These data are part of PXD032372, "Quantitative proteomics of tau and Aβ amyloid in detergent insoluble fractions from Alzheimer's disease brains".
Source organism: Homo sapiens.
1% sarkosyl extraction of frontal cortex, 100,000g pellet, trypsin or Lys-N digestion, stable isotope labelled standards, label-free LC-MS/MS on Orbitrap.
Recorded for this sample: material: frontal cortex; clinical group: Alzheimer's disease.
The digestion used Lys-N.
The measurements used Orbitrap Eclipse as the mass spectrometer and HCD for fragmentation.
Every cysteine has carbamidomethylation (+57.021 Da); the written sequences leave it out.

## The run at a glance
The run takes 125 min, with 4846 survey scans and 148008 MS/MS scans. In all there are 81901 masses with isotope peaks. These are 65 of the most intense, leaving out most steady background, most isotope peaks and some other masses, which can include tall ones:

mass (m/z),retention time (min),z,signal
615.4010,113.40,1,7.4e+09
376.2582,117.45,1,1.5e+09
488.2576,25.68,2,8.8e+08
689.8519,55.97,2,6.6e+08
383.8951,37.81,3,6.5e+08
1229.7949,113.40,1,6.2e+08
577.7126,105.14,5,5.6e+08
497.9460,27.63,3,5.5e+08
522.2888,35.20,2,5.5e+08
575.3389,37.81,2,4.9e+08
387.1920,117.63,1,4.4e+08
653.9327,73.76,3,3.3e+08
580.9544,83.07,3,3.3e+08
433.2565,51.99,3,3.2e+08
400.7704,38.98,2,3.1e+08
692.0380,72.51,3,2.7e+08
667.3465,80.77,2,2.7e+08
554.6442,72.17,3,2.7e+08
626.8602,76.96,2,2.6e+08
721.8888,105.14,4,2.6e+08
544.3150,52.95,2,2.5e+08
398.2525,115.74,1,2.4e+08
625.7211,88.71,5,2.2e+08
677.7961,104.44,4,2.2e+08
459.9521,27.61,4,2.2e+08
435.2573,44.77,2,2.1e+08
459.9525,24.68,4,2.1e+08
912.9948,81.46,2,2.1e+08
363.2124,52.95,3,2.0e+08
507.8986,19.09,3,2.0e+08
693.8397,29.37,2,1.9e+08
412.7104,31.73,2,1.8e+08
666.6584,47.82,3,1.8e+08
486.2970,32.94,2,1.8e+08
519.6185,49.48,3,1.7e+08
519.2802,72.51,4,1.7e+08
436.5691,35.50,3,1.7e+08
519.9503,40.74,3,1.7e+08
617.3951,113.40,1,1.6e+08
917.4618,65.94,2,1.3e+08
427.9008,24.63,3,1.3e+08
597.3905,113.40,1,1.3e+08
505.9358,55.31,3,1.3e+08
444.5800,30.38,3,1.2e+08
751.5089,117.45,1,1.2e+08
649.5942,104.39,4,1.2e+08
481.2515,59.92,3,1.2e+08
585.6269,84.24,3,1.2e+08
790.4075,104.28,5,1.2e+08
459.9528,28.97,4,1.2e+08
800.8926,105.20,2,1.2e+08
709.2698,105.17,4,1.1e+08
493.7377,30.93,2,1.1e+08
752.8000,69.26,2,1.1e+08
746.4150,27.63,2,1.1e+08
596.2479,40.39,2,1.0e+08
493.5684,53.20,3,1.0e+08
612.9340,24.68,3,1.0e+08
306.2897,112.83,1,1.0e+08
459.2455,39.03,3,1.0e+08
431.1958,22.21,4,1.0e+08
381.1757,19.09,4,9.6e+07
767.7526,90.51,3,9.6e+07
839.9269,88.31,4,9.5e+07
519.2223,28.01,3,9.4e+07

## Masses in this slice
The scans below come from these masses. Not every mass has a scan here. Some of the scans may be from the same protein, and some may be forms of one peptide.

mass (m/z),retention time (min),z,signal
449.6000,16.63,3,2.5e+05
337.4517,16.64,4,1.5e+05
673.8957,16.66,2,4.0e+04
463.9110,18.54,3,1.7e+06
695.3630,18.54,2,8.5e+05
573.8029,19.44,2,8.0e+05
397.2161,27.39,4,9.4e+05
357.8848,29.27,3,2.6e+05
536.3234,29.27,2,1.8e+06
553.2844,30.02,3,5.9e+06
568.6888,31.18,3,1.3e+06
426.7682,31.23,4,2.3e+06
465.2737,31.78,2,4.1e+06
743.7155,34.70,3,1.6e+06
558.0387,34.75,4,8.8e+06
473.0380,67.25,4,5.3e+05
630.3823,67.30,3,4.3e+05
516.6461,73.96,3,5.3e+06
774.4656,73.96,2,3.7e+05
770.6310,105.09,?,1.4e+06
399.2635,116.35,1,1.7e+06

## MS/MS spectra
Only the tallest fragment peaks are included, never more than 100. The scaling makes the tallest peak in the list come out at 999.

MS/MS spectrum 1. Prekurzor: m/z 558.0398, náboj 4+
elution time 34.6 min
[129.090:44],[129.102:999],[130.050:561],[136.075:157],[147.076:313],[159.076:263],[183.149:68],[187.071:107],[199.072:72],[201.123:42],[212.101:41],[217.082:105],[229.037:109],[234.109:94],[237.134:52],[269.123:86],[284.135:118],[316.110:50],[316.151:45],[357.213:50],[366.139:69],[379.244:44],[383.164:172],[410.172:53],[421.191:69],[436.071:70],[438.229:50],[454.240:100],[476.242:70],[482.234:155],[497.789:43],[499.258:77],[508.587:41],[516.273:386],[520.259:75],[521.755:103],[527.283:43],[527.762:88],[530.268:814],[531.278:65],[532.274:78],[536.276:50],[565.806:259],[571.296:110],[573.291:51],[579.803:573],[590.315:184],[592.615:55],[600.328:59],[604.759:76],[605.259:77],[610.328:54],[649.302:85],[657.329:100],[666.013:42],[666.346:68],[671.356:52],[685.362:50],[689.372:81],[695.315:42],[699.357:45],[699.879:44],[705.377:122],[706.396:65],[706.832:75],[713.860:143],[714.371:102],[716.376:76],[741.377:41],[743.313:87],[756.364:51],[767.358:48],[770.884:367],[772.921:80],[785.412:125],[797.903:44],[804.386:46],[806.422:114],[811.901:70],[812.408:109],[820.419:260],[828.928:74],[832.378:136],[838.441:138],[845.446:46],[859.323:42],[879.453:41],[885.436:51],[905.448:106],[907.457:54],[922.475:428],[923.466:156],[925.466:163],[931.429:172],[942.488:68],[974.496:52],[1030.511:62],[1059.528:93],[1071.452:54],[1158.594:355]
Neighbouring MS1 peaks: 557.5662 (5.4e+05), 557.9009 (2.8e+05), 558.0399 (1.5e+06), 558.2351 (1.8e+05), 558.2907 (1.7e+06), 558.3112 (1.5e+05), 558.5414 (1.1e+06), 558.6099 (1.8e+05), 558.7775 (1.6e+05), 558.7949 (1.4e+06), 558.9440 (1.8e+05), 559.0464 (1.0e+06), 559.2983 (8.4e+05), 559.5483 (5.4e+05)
Peaks accounted for:
  530.268 b10++
  579.803 b11++
  130.050 y1-NH3
  922.475 b9
  770.884 b16++
  1158.594 b11
  147.076 y1
  820.419 b17++
  590.315 y5
  383.164 int PGGGN
  482.234 int PGGGNV
  713.860 b15++
  785.412 b8
  571.296 b11-NH3++
  812.408 b17-NH3++ 13C
  905.448 b9-NH3
  217.082 y2-NH3
  521.755 b10-NH3++
  714.371 b7
  234.109 y2
  1059.528 b10
  527.762 y11-NH3++
  269.123 int PGGG
  689.372 y6
  476.242 b15+++
  811.901 b17-NH3++
  666.346 b20+++ 13C
  600.328 b6
  237.134 int HV
  974.496 y10
  573.291 y5-NH3
  438.229 b13+++
  536.276 y11++
  685.362 b14++
  357.213 int KID
  316.151 int SLD
  201.123 int SL
  666.013 b20+++
  212.101 int PGG
Peptide: KVGSLDNAHHVPGGGNVKIDSQ [0.99]

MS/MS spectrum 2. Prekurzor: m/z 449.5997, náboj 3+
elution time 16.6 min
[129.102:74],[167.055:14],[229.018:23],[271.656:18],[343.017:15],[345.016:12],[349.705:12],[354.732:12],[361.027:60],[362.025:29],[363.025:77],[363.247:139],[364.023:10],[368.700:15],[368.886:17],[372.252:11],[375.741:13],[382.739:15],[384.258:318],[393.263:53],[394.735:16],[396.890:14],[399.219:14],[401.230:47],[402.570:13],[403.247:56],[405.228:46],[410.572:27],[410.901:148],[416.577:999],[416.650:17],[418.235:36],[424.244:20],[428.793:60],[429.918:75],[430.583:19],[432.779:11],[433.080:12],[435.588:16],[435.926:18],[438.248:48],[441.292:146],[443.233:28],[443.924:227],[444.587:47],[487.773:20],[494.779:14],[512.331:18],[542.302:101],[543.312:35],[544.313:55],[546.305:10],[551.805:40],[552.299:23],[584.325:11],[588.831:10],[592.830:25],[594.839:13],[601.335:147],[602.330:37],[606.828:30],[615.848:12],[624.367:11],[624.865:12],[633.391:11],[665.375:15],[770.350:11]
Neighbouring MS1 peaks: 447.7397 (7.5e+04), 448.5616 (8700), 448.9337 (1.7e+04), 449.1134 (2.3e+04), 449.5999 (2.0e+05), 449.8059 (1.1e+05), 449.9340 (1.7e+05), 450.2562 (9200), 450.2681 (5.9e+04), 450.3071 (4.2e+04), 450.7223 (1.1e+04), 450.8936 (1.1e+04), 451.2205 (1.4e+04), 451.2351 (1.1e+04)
Peaks accounted for:
  443.924 parent-NH3+++
  601.335 y11-NH3++
  542.302 y6
  403.247 b6++
  544.313 y10-NH3++
  418.235 y8++
  487.773 y9-NH3++
  271.656 y6++
  512.331 b4
  368.886 y10+++
  394.735 b6-NH3++
  349.705 y7++
Peptide: KNIRHRPGGGRV [0.90]

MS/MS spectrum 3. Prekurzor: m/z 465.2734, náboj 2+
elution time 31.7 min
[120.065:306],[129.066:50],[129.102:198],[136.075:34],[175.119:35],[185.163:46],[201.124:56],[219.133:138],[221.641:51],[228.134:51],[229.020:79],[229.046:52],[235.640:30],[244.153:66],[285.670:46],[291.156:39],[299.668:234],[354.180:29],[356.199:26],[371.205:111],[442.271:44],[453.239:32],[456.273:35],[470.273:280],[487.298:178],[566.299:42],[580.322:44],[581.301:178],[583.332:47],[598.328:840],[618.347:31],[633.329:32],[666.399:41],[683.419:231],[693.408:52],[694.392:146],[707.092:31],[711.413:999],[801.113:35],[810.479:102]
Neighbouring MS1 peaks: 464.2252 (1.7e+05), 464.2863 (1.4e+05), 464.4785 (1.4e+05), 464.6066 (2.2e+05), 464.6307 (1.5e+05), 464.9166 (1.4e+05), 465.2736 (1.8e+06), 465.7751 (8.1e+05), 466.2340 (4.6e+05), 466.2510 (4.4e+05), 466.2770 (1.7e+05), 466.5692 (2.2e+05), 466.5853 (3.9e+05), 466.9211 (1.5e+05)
Peaks accounted for:
  711.413 b7
  598.328 b6
  120.065 y1
  470.273 b5
  299.668 b6++
  683.419 a7
  581.301 b6-NH3
  694.392 b7-NH3
  219.133 y2
  371.205 b4
  810.479 b8
  201.124 y2-H2O
  693.408 b7-H2O
  228.134 int QV
  580.322 b6-H2O
  442.271 y4-H2O
  291.156 b6-NH3++
  456.273 parent-H2O++
  453.239 b5-NH3
  235.640 b5++
  354.180 b4-NH3
Peptide: KGGQVQIVT [0.99]

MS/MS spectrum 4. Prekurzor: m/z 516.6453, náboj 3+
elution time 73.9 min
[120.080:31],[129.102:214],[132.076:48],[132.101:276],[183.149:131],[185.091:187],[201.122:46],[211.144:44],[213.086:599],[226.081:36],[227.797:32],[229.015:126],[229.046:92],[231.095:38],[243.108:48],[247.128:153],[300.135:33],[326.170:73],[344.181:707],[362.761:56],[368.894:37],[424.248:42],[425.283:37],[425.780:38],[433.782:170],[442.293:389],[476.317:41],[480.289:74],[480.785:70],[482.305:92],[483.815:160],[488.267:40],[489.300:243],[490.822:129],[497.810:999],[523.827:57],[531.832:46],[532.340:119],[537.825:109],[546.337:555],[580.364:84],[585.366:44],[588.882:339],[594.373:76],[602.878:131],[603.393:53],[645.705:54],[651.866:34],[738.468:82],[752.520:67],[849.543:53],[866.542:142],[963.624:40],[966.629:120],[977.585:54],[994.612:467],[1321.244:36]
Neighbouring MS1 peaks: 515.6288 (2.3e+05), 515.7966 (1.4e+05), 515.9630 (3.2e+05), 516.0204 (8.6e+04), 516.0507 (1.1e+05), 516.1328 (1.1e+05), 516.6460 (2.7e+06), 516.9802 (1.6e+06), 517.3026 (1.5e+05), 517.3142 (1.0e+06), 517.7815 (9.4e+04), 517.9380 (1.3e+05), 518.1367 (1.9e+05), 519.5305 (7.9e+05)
Peaks accounted for:
  497.810 b8++
  344.181 y3
  213.086 int PD
  546.337 b9++
  994.612 b8
  132.101 y1
  489.300 b8-NH3++
  185.091 int PD-CO
  433.782 b7++
  247.128 y2
  183.149 int PL-CO
  602.878 b10++
  537.825 b9-NH3++
  326.170 y3-H2O
  977.585 b8-NH3
  243.108 int NQ
  211.144 int PL
  120.080 b2-H2O++
Peptide: KQLRLINQPLPDL [0.99]

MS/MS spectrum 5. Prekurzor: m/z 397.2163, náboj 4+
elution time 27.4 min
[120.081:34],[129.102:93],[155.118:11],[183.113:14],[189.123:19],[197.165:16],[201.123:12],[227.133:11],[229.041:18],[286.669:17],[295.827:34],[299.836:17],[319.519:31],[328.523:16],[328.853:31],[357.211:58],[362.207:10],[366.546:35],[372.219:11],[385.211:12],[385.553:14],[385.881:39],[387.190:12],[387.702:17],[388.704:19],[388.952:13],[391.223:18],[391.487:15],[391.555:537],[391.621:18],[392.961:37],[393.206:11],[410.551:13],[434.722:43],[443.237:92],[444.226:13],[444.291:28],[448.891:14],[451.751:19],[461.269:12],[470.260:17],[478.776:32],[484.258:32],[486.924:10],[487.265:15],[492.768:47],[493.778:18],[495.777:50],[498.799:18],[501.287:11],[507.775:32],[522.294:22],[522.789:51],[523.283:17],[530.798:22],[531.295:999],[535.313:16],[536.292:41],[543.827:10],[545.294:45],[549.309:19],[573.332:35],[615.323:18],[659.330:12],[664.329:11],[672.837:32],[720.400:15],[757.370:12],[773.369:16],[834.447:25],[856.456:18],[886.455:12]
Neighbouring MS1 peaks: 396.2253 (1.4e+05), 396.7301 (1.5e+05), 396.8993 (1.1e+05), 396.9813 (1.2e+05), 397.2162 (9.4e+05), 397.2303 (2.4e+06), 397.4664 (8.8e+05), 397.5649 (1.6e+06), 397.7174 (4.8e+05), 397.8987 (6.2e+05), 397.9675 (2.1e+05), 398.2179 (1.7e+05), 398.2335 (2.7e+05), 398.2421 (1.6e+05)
Peaks accounted for:
  357.211 b3
  434.722 y7-H2O++
  392.961 parent-NH3++++
  120.081 imm F
  507.775 y8++
  672.837 y11++
  615.323 y10++
  773.369 y6
  448.891 y11+++
  410.551 y10+++
  387.190 y6++
  659.330 y5
  886.455 y7
  664.329 y11-NH3++
Peptide: KIDSQKLNFREHA [0.90]

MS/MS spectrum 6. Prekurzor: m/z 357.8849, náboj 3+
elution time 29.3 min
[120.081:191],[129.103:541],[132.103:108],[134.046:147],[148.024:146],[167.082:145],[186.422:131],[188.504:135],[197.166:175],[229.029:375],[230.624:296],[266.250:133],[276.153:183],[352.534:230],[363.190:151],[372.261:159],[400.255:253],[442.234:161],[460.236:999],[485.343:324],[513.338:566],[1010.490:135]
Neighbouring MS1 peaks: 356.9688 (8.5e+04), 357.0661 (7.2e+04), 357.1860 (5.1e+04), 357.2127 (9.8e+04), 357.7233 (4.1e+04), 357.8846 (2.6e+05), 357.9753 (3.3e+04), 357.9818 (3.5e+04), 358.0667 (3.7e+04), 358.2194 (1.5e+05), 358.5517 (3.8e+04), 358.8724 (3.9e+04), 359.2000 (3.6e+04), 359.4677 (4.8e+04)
Peaks accounted for:
  460.236 y4
  513.338 b5
  129.103 y1-H2O
  485.343 a5
  230.624 y4++
  400.255 b4
  276.153 y2
  442.234 y4-H2O
  372.261 a4
  363.190 y3
Peptide: KSAILVPSEK [0.99]

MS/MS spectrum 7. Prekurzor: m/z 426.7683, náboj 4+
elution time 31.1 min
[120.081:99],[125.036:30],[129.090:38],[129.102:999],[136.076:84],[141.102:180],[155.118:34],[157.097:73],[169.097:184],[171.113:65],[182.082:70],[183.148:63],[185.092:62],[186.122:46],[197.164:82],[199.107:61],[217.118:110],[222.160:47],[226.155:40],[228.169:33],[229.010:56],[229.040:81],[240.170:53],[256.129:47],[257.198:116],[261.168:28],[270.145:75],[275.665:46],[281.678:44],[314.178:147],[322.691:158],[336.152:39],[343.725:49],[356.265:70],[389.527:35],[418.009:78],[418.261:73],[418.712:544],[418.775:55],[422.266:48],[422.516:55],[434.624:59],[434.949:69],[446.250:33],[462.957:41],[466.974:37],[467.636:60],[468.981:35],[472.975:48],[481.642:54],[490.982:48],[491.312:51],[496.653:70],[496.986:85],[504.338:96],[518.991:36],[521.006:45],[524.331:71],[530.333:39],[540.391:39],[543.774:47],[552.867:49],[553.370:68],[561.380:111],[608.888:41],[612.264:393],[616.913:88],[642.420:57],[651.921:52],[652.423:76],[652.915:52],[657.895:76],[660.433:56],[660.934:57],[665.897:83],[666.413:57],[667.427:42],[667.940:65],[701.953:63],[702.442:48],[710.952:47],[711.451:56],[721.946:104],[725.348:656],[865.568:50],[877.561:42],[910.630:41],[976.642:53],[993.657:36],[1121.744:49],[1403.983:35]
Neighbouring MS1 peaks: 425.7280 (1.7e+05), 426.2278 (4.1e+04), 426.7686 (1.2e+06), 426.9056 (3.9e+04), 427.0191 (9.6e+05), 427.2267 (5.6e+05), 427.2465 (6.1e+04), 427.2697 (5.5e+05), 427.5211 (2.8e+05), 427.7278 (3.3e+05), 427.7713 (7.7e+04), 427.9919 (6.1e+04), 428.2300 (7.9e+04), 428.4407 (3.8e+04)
Peaks accounted for:
  129.102 b2++
  257.198 b2
  217.118 y2
  504.338 b9++
  616.913 b11++
  496.986 b14+++ 13C
  665.897 y13-H2O++
  652.423 b12-NH3++ 13C
  270.145 y3-H2O
  356.265 b3
  496.653 b14+++
  199.107 y2-H2O
  660.934 b12++ 13C
  660.433 b12++
  422.516 parent-NH3++++
  240.170 b2-NH3
  651.921 b12-NH3++
  552.867 b10++
  472.975 b13+++
  422.266 parent-H2O++++
  256.129 int SPA
  910.630 b8
  540.391 b5
  530.333 b15+++
Peptide: KKVAIIRTPPKSPATP [0.99]

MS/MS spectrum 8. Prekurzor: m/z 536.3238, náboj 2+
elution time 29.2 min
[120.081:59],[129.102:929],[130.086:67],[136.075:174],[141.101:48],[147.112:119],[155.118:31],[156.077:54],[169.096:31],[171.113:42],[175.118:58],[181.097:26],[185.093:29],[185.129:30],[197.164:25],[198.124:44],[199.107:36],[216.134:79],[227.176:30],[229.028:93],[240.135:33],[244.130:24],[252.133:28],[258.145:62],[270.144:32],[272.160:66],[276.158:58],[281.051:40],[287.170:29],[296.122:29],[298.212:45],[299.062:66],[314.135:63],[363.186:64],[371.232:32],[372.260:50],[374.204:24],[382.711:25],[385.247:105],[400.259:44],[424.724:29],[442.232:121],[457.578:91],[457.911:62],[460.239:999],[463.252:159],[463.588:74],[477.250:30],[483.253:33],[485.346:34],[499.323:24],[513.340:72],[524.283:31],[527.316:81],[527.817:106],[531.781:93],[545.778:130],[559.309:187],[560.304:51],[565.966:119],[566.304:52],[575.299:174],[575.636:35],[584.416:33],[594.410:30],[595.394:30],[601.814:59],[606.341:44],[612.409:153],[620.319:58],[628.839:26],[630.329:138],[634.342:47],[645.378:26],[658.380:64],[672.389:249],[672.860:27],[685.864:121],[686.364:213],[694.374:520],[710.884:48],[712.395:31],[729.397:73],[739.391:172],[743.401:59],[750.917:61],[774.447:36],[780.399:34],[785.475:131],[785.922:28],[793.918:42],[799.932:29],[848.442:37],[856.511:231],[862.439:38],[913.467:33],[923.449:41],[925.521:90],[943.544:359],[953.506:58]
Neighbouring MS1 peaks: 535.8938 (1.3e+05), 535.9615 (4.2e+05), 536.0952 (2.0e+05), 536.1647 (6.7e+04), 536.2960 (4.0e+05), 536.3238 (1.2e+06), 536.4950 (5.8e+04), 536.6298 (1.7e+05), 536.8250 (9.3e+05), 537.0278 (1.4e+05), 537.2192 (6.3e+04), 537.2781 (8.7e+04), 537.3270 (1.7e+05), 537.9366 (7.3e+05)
Same neutral mass as scan 6, at another charge and at about the same time. Shared peaks include scan 6's b4, b5, y2, y3 and y4.
Peaks accounted for:
  460.239 y4
  129.102 y1-H2O
  943.544 y9
  672.389 y6
  856.511 y8
  559.309 y5
  612.409 b6
  785.475 y7
  442.232 y4-H2O
  147.112 y1
  527.817 parent-NH3++
  925.521 b9
  527.316 parent-H2O++
  216.134 b2
  513.340 b5
  130.086 y1-NH3
  272.160 int SAI
  363.186 y3
  314.135 int PSE
  258.145 y2-H2O
  276.158 y2
  372.260 a4
  298.212 int AIL
  400.259 b4
  198.124 b2-H2O
  199.107 b2-NH3
  485.346 a5
  584.416 a6
  270.144 b3-NH3
  287.170 b3
  296.122 int PSE-H2O
Peptide: KSAILVPSEK [0.99]

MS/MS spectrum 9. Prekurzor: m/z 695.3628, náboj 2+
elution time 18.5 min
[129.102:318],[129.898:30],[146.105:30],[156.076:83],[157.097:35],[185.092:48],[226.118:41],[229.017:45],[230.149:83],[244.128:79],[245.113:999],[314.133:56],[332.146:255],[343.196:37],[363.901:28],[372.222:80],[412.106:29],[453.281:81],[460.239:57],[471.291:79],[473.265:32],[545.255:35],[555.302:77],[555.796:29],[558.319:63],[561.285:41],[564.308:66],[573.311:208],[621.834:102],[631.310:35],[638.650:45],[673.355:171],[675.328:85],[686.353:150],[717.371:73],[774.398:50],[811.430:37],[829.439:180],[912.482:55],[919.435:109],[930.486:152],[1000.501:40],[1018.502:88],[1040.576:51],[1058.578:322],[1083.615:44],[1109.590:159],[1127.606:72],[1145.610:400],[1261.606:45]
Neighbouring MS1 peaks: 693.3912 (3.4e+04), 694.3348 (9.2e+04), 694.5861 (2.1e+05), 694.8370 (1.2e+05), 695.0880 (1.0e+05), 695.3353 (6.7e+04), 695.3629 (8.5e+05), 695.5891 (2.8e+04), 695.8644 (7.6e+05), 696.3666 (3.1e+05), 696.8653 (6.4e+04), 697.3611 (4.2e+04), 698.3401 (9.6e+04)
Peaks accounted for:
  245.113 y2
  1145.610 b11
  1058.578 b10
  129.102 int GV-CO
  332.146 y3
  573.311 b11++
  829.439 b8
  673.355 b6
  930.486 b9
  686.353 parent-H2O++
  919.435 y9
  621.834 b12++
  1018.502 y10
  230.149 int TK
  453.281 b4-H2O
  372.222 b3
  471.291 b4
  244.128 b2
  717.371 y7
  1127.606 b11-H2O
  564.308 b11-H2O++
  558.319 b5
  460.239 y4
  314.133 y3-H2O
  912.482 b9-H2O
  1040.576 b10-H2O
  185.092 int SP
  1261.606 y12
  226.118 b2-H2O
  561.285 y5
  1000.501 y10-H2O
  811.430 b8-H2O
  343.196 int DKV
  631.310 y12++
  157.097 int GV
Peptide: KDKVSDGVTKSPE [0.99]

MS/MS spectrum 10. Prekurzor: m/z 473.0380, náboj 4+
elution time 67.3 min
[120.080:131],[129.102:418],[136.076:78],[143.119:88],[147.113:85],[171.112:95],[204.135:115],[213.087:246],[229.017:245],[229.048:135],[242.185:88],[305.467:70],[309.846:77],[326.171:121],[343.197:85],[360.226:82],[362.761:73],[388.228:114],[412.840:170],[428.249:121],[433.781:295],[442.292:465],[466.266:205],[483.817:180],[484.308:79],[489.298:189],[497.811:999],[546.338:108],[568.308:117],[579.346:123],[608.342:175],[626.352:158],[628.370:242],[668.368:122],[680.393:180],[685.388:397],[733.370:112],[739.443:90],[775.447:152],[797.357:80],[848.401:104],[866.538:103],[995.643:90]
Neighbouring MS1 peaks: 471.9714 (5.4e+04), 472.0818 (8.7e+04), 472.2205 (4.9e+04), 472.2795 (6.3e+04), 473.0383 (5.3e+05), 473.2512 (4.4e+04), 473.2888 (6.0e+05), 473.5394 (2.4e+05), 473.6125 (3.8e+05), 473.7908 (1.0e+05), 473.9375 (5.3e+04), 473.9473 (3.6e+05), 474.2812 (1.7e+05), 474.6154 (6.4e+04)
Compared with scan 4, this peptide measures about 341.21 Da heavier. Shared peaks include scan 4's b7++, b8++ and b9++. Shifted by that mass: scan 4's y3 to 685.388 (y6 here).
Peaks accounted for:
  497.811 b8++
  685.388 y6
  433.781 b7++
  489.298 b8-NH3++
  120.080 b2-H2O++
  326.171 int LPD
  568.308 int PDLKN
  546.338 b9++
  343.197 y6++
  360.226 y3
Peptide: KQLRLINQPLPDLKNV [0.90]
Likely co-fragmented peptide: KDIAPTLTLYVGK [z=3] - y1 147.113, y2 204.135, b4 428.249, y4 466.266, y5 579.346, b6 626.352, y6 680.393

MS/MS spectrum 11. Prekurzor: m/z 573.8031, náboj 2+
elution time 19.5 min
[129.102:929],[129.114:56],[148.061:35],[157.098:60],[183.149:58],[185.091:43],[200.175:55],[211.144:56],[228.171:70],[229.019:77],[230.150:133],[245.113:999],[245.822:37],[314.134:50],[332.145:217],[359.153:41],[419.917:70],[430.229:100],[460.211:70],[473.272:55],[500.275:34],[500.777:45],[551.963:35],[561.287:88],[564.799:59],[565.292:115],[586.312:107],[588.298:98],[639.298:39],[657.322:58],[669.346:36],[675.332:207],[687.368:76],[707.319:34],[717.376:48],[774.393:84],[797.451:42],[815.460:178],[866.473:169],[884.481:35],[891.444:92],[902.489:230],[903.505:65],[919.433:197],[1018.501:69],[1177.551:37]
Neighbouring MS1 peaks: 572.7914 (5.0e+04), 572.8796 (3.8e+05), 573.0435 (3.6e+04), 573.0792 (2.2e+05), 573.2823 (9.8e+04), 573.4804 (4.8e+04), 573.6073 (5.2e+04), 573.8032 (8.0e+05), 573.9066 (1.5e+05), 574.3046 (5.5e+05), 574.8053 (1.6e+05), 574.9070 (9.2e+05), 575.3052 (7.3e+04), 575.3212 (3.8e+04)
Compared with scan 9, the neutral mass is about 243.12 Da lighter. Shared peaks include that scan's y2, y3, y5, y7, y9 and y10. Moved by the same mass: that scan's b4 to 228.171 (b2 here), b6 to 430.229 (b4 here), b8 to 586.312 (b6 here), b9 to 687.368 (b7 here), b10 to 815.460 (b8 here).
Peaks accounted for:
  245.113 y2
  129.102 int GV-CO
  902.489 b9
  332.145 y3
  919.433 y9
  815.460 b8
  230.150 int TK
  565.292 parent-NH3++
  586.312 b6
  430.229 b4
  561.287 y5
  687.368 b7
  228.171 b2
  1018.501 y10
  157.098 int GV
  564.799 parent-H2O++
  211.144 b2-NH3
  200.175 a2
  314.134 y3-H2O
  717.376 y7
  185.091 int SP
  797.451 b8-H2O
  359.153 int VSDG
  148.061 y1
  884.481 b9-H2O
  500.275 b10++
Peptide: KVSDGVTKSPE [0.99]

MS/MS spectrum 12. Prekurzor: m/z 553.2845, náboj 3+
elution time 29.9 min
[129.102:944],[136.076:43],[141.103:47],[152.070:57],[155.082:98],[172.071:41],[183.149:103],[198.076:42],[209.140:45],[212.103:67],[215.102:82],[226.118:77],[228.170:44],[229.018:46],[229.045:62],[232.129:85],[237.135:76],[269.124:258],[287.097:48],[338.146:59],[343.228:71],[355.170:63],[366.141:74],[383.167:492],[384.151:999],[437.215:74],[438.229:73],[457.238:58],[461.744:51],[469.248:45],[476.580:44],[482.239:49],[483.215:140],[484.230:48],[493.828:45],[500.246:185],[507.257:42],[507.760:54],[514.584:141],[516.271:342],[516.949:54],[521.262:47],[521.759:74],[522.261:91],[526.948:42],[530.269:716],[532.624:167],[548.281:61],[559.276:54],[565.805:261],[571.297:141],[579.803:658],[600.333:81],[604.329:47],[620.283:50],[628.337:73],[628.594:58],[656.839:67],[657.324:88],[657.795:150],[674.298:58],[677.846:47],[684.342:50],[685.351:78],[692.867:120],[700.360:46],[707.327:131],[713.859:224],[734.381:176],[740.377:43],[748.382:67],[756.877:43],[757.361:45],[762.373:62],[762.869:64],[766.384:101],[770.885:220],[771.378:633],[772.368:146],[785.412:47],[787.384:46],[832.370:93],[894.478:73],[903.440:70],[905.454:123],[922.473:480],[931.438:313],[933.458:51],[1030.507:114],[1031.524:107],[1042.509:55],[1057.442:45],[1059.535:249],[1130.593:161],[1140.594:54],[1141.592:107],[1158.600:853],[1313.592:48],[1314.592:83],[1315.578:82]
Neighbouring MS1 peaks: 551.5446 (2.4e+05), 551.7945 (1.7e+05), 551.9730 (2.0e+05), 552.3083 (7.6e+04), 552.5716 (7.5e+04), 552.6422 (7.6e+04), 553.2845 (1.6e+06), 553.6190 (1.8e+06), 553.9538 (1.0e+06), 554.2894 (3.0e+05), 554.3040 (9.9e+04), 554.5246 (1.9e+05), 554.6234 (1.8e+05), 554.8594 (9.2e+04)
Relative to scan 1, the neutral mass is about 571.30 Da lighter. Recurring here: that scan's b9, b10, b10++, b11, b11++, b14++, b15++ and b16++.
Peaks accounted for:
  1158.600 b11
  530.269 b10++
  579.803 b11++
  383.167 int PGGGN
  922.473 b9
  269.124 int PGGG
  1059.535 b10
  713.859 b15++
  770.885 b16++
  500.246 y6
  571.297 b11-NH3++
  483.215 y6-NH3
  707.327 y15-NH3++
  905.454 b9-NH3
  522.261 b10-NH3++ 13C
  232.129 y2
  215.102 y2-NH3
  600.333 b6
  685.351 b14++
  521.759 b10-NH3++
  437.215 y9++
  894.478 a9
  628.337 b12++
  212.103 int PGG
  656.839 b13++
  762.869 b16-NH3++ 13C
  762.373 b16-NH3++
  1042.509 b10-NH3
  1140.594 b11-H2O
  461.744 b9++
  521.262 b10-H2O++
  785.412 b8
  228.170 b2
  172.071 int GGG
Peptide: KVGSLDNAHHVPGGGNV [0.99]

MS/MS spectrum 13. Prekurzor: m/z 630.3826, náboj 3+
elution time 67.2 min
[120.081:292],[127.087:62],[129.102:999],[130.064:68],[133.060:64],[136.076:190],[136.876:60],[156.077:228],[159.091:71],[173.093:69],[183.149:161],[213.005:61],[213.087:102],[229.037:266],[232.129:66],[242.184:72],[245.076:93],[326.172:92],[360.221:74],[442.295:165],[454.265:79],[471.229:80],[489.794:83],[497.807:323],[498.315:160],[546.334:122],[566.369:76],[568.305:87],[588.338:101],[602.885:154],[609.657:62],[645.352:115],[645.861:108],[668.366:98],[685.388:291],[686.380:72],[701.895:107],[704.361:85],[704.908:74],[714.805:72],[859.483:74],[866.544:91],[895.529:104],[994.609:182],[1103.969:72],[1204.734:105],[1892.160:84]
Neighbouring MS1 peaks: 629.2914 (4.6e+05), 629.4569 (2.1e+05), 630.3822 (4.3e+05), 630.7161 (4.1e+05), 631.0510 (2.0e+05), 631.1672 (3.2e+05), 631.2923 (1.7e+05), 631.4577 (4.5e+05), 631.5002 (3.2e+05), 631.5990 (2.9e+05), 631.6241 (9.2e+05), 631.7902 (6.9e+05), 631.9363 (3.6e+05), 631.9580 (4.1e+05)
Same neutral mass as scan 10, in a different charge state and at about the same time. The peaks in common include that scan's b8++, b9++, y3 and y6.
Peaks accounted for:
  497.807 b8++
  120.081 b2-H2O++
  685.388 y6
  994.609 b8
  602.885 b10++
  546.334 b9++
  1204.734 b10
  895.529 y8
  588.338 y5
  668.366 y6-NH3
  326.172 int LPD
  866.544 b7
  568.305 int PDLKN
  454.265 int PDLK
  360.221 y3
  232.129 y2
Peptide: KQLRLINQPLPDLKNV [0.90]

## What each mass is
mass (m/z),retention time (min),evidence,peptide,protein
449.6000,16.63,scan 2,KNIRHRPGGGRV,MAP2
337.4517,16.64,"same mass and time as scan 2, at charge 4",KNIRHRPGGGRV,MAP2
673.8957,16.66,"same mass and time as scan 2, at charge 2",KNIRHRPGGGRV,MAP2
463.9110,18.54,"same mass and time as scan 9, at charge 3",KDKVSDGVTKSPE,MAP2
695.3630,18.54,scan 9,KDKVSDGVTKSPE,MAP2
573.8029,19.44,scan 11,KVSDGVTKSPE,MAP2
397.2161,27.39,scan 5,KIDSQKLNFREHA,MAP2
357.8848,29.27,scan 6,KSAILVPSEK,MAP2
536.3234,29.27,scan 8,KSAILVPSEK,MAP2
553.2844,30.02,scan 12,KVGSLDNAHHVPGGGNV,MAP2
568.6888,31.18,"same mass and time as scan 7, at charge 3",KKVAIIRTPPKSPATP,MAP2
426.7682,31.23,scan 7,KKVAIIRTPPKSPATP,MAP2
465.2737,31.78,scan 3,KGGQVQIVT,MAP2
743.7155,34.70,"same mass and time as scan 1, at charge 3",KVGSLDNAHHVPGGGNVKIDSQ,MAP2
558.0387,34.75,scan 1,KVGSLDNAHHVPGGGNVKIDSQ,MAP2
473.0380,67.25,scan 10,KQLRLINQPLPDLKNV,MAP2
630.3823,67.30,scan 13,KQLRLINQPLPDLKNV,MAP2
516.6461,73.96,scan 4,KQLRLINQPLPDL,MAP2
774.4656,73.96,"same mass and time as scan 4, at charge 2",KQLRLINQPLPDL,MAP2
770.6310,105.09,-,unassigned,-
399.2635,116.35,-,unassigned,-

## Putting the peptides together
- Scans 1, 2, 3, 4, 5, 6, 7, 8, 9, 10, 11, 12 and 13: 11 peptides of Microtubule-associated protein 2 (MAP2, P11137). These scans cover residues 1524-1536, 1633-1673, 1688-1696, 1712-1723 and 1739-1768 of its 1827 residues.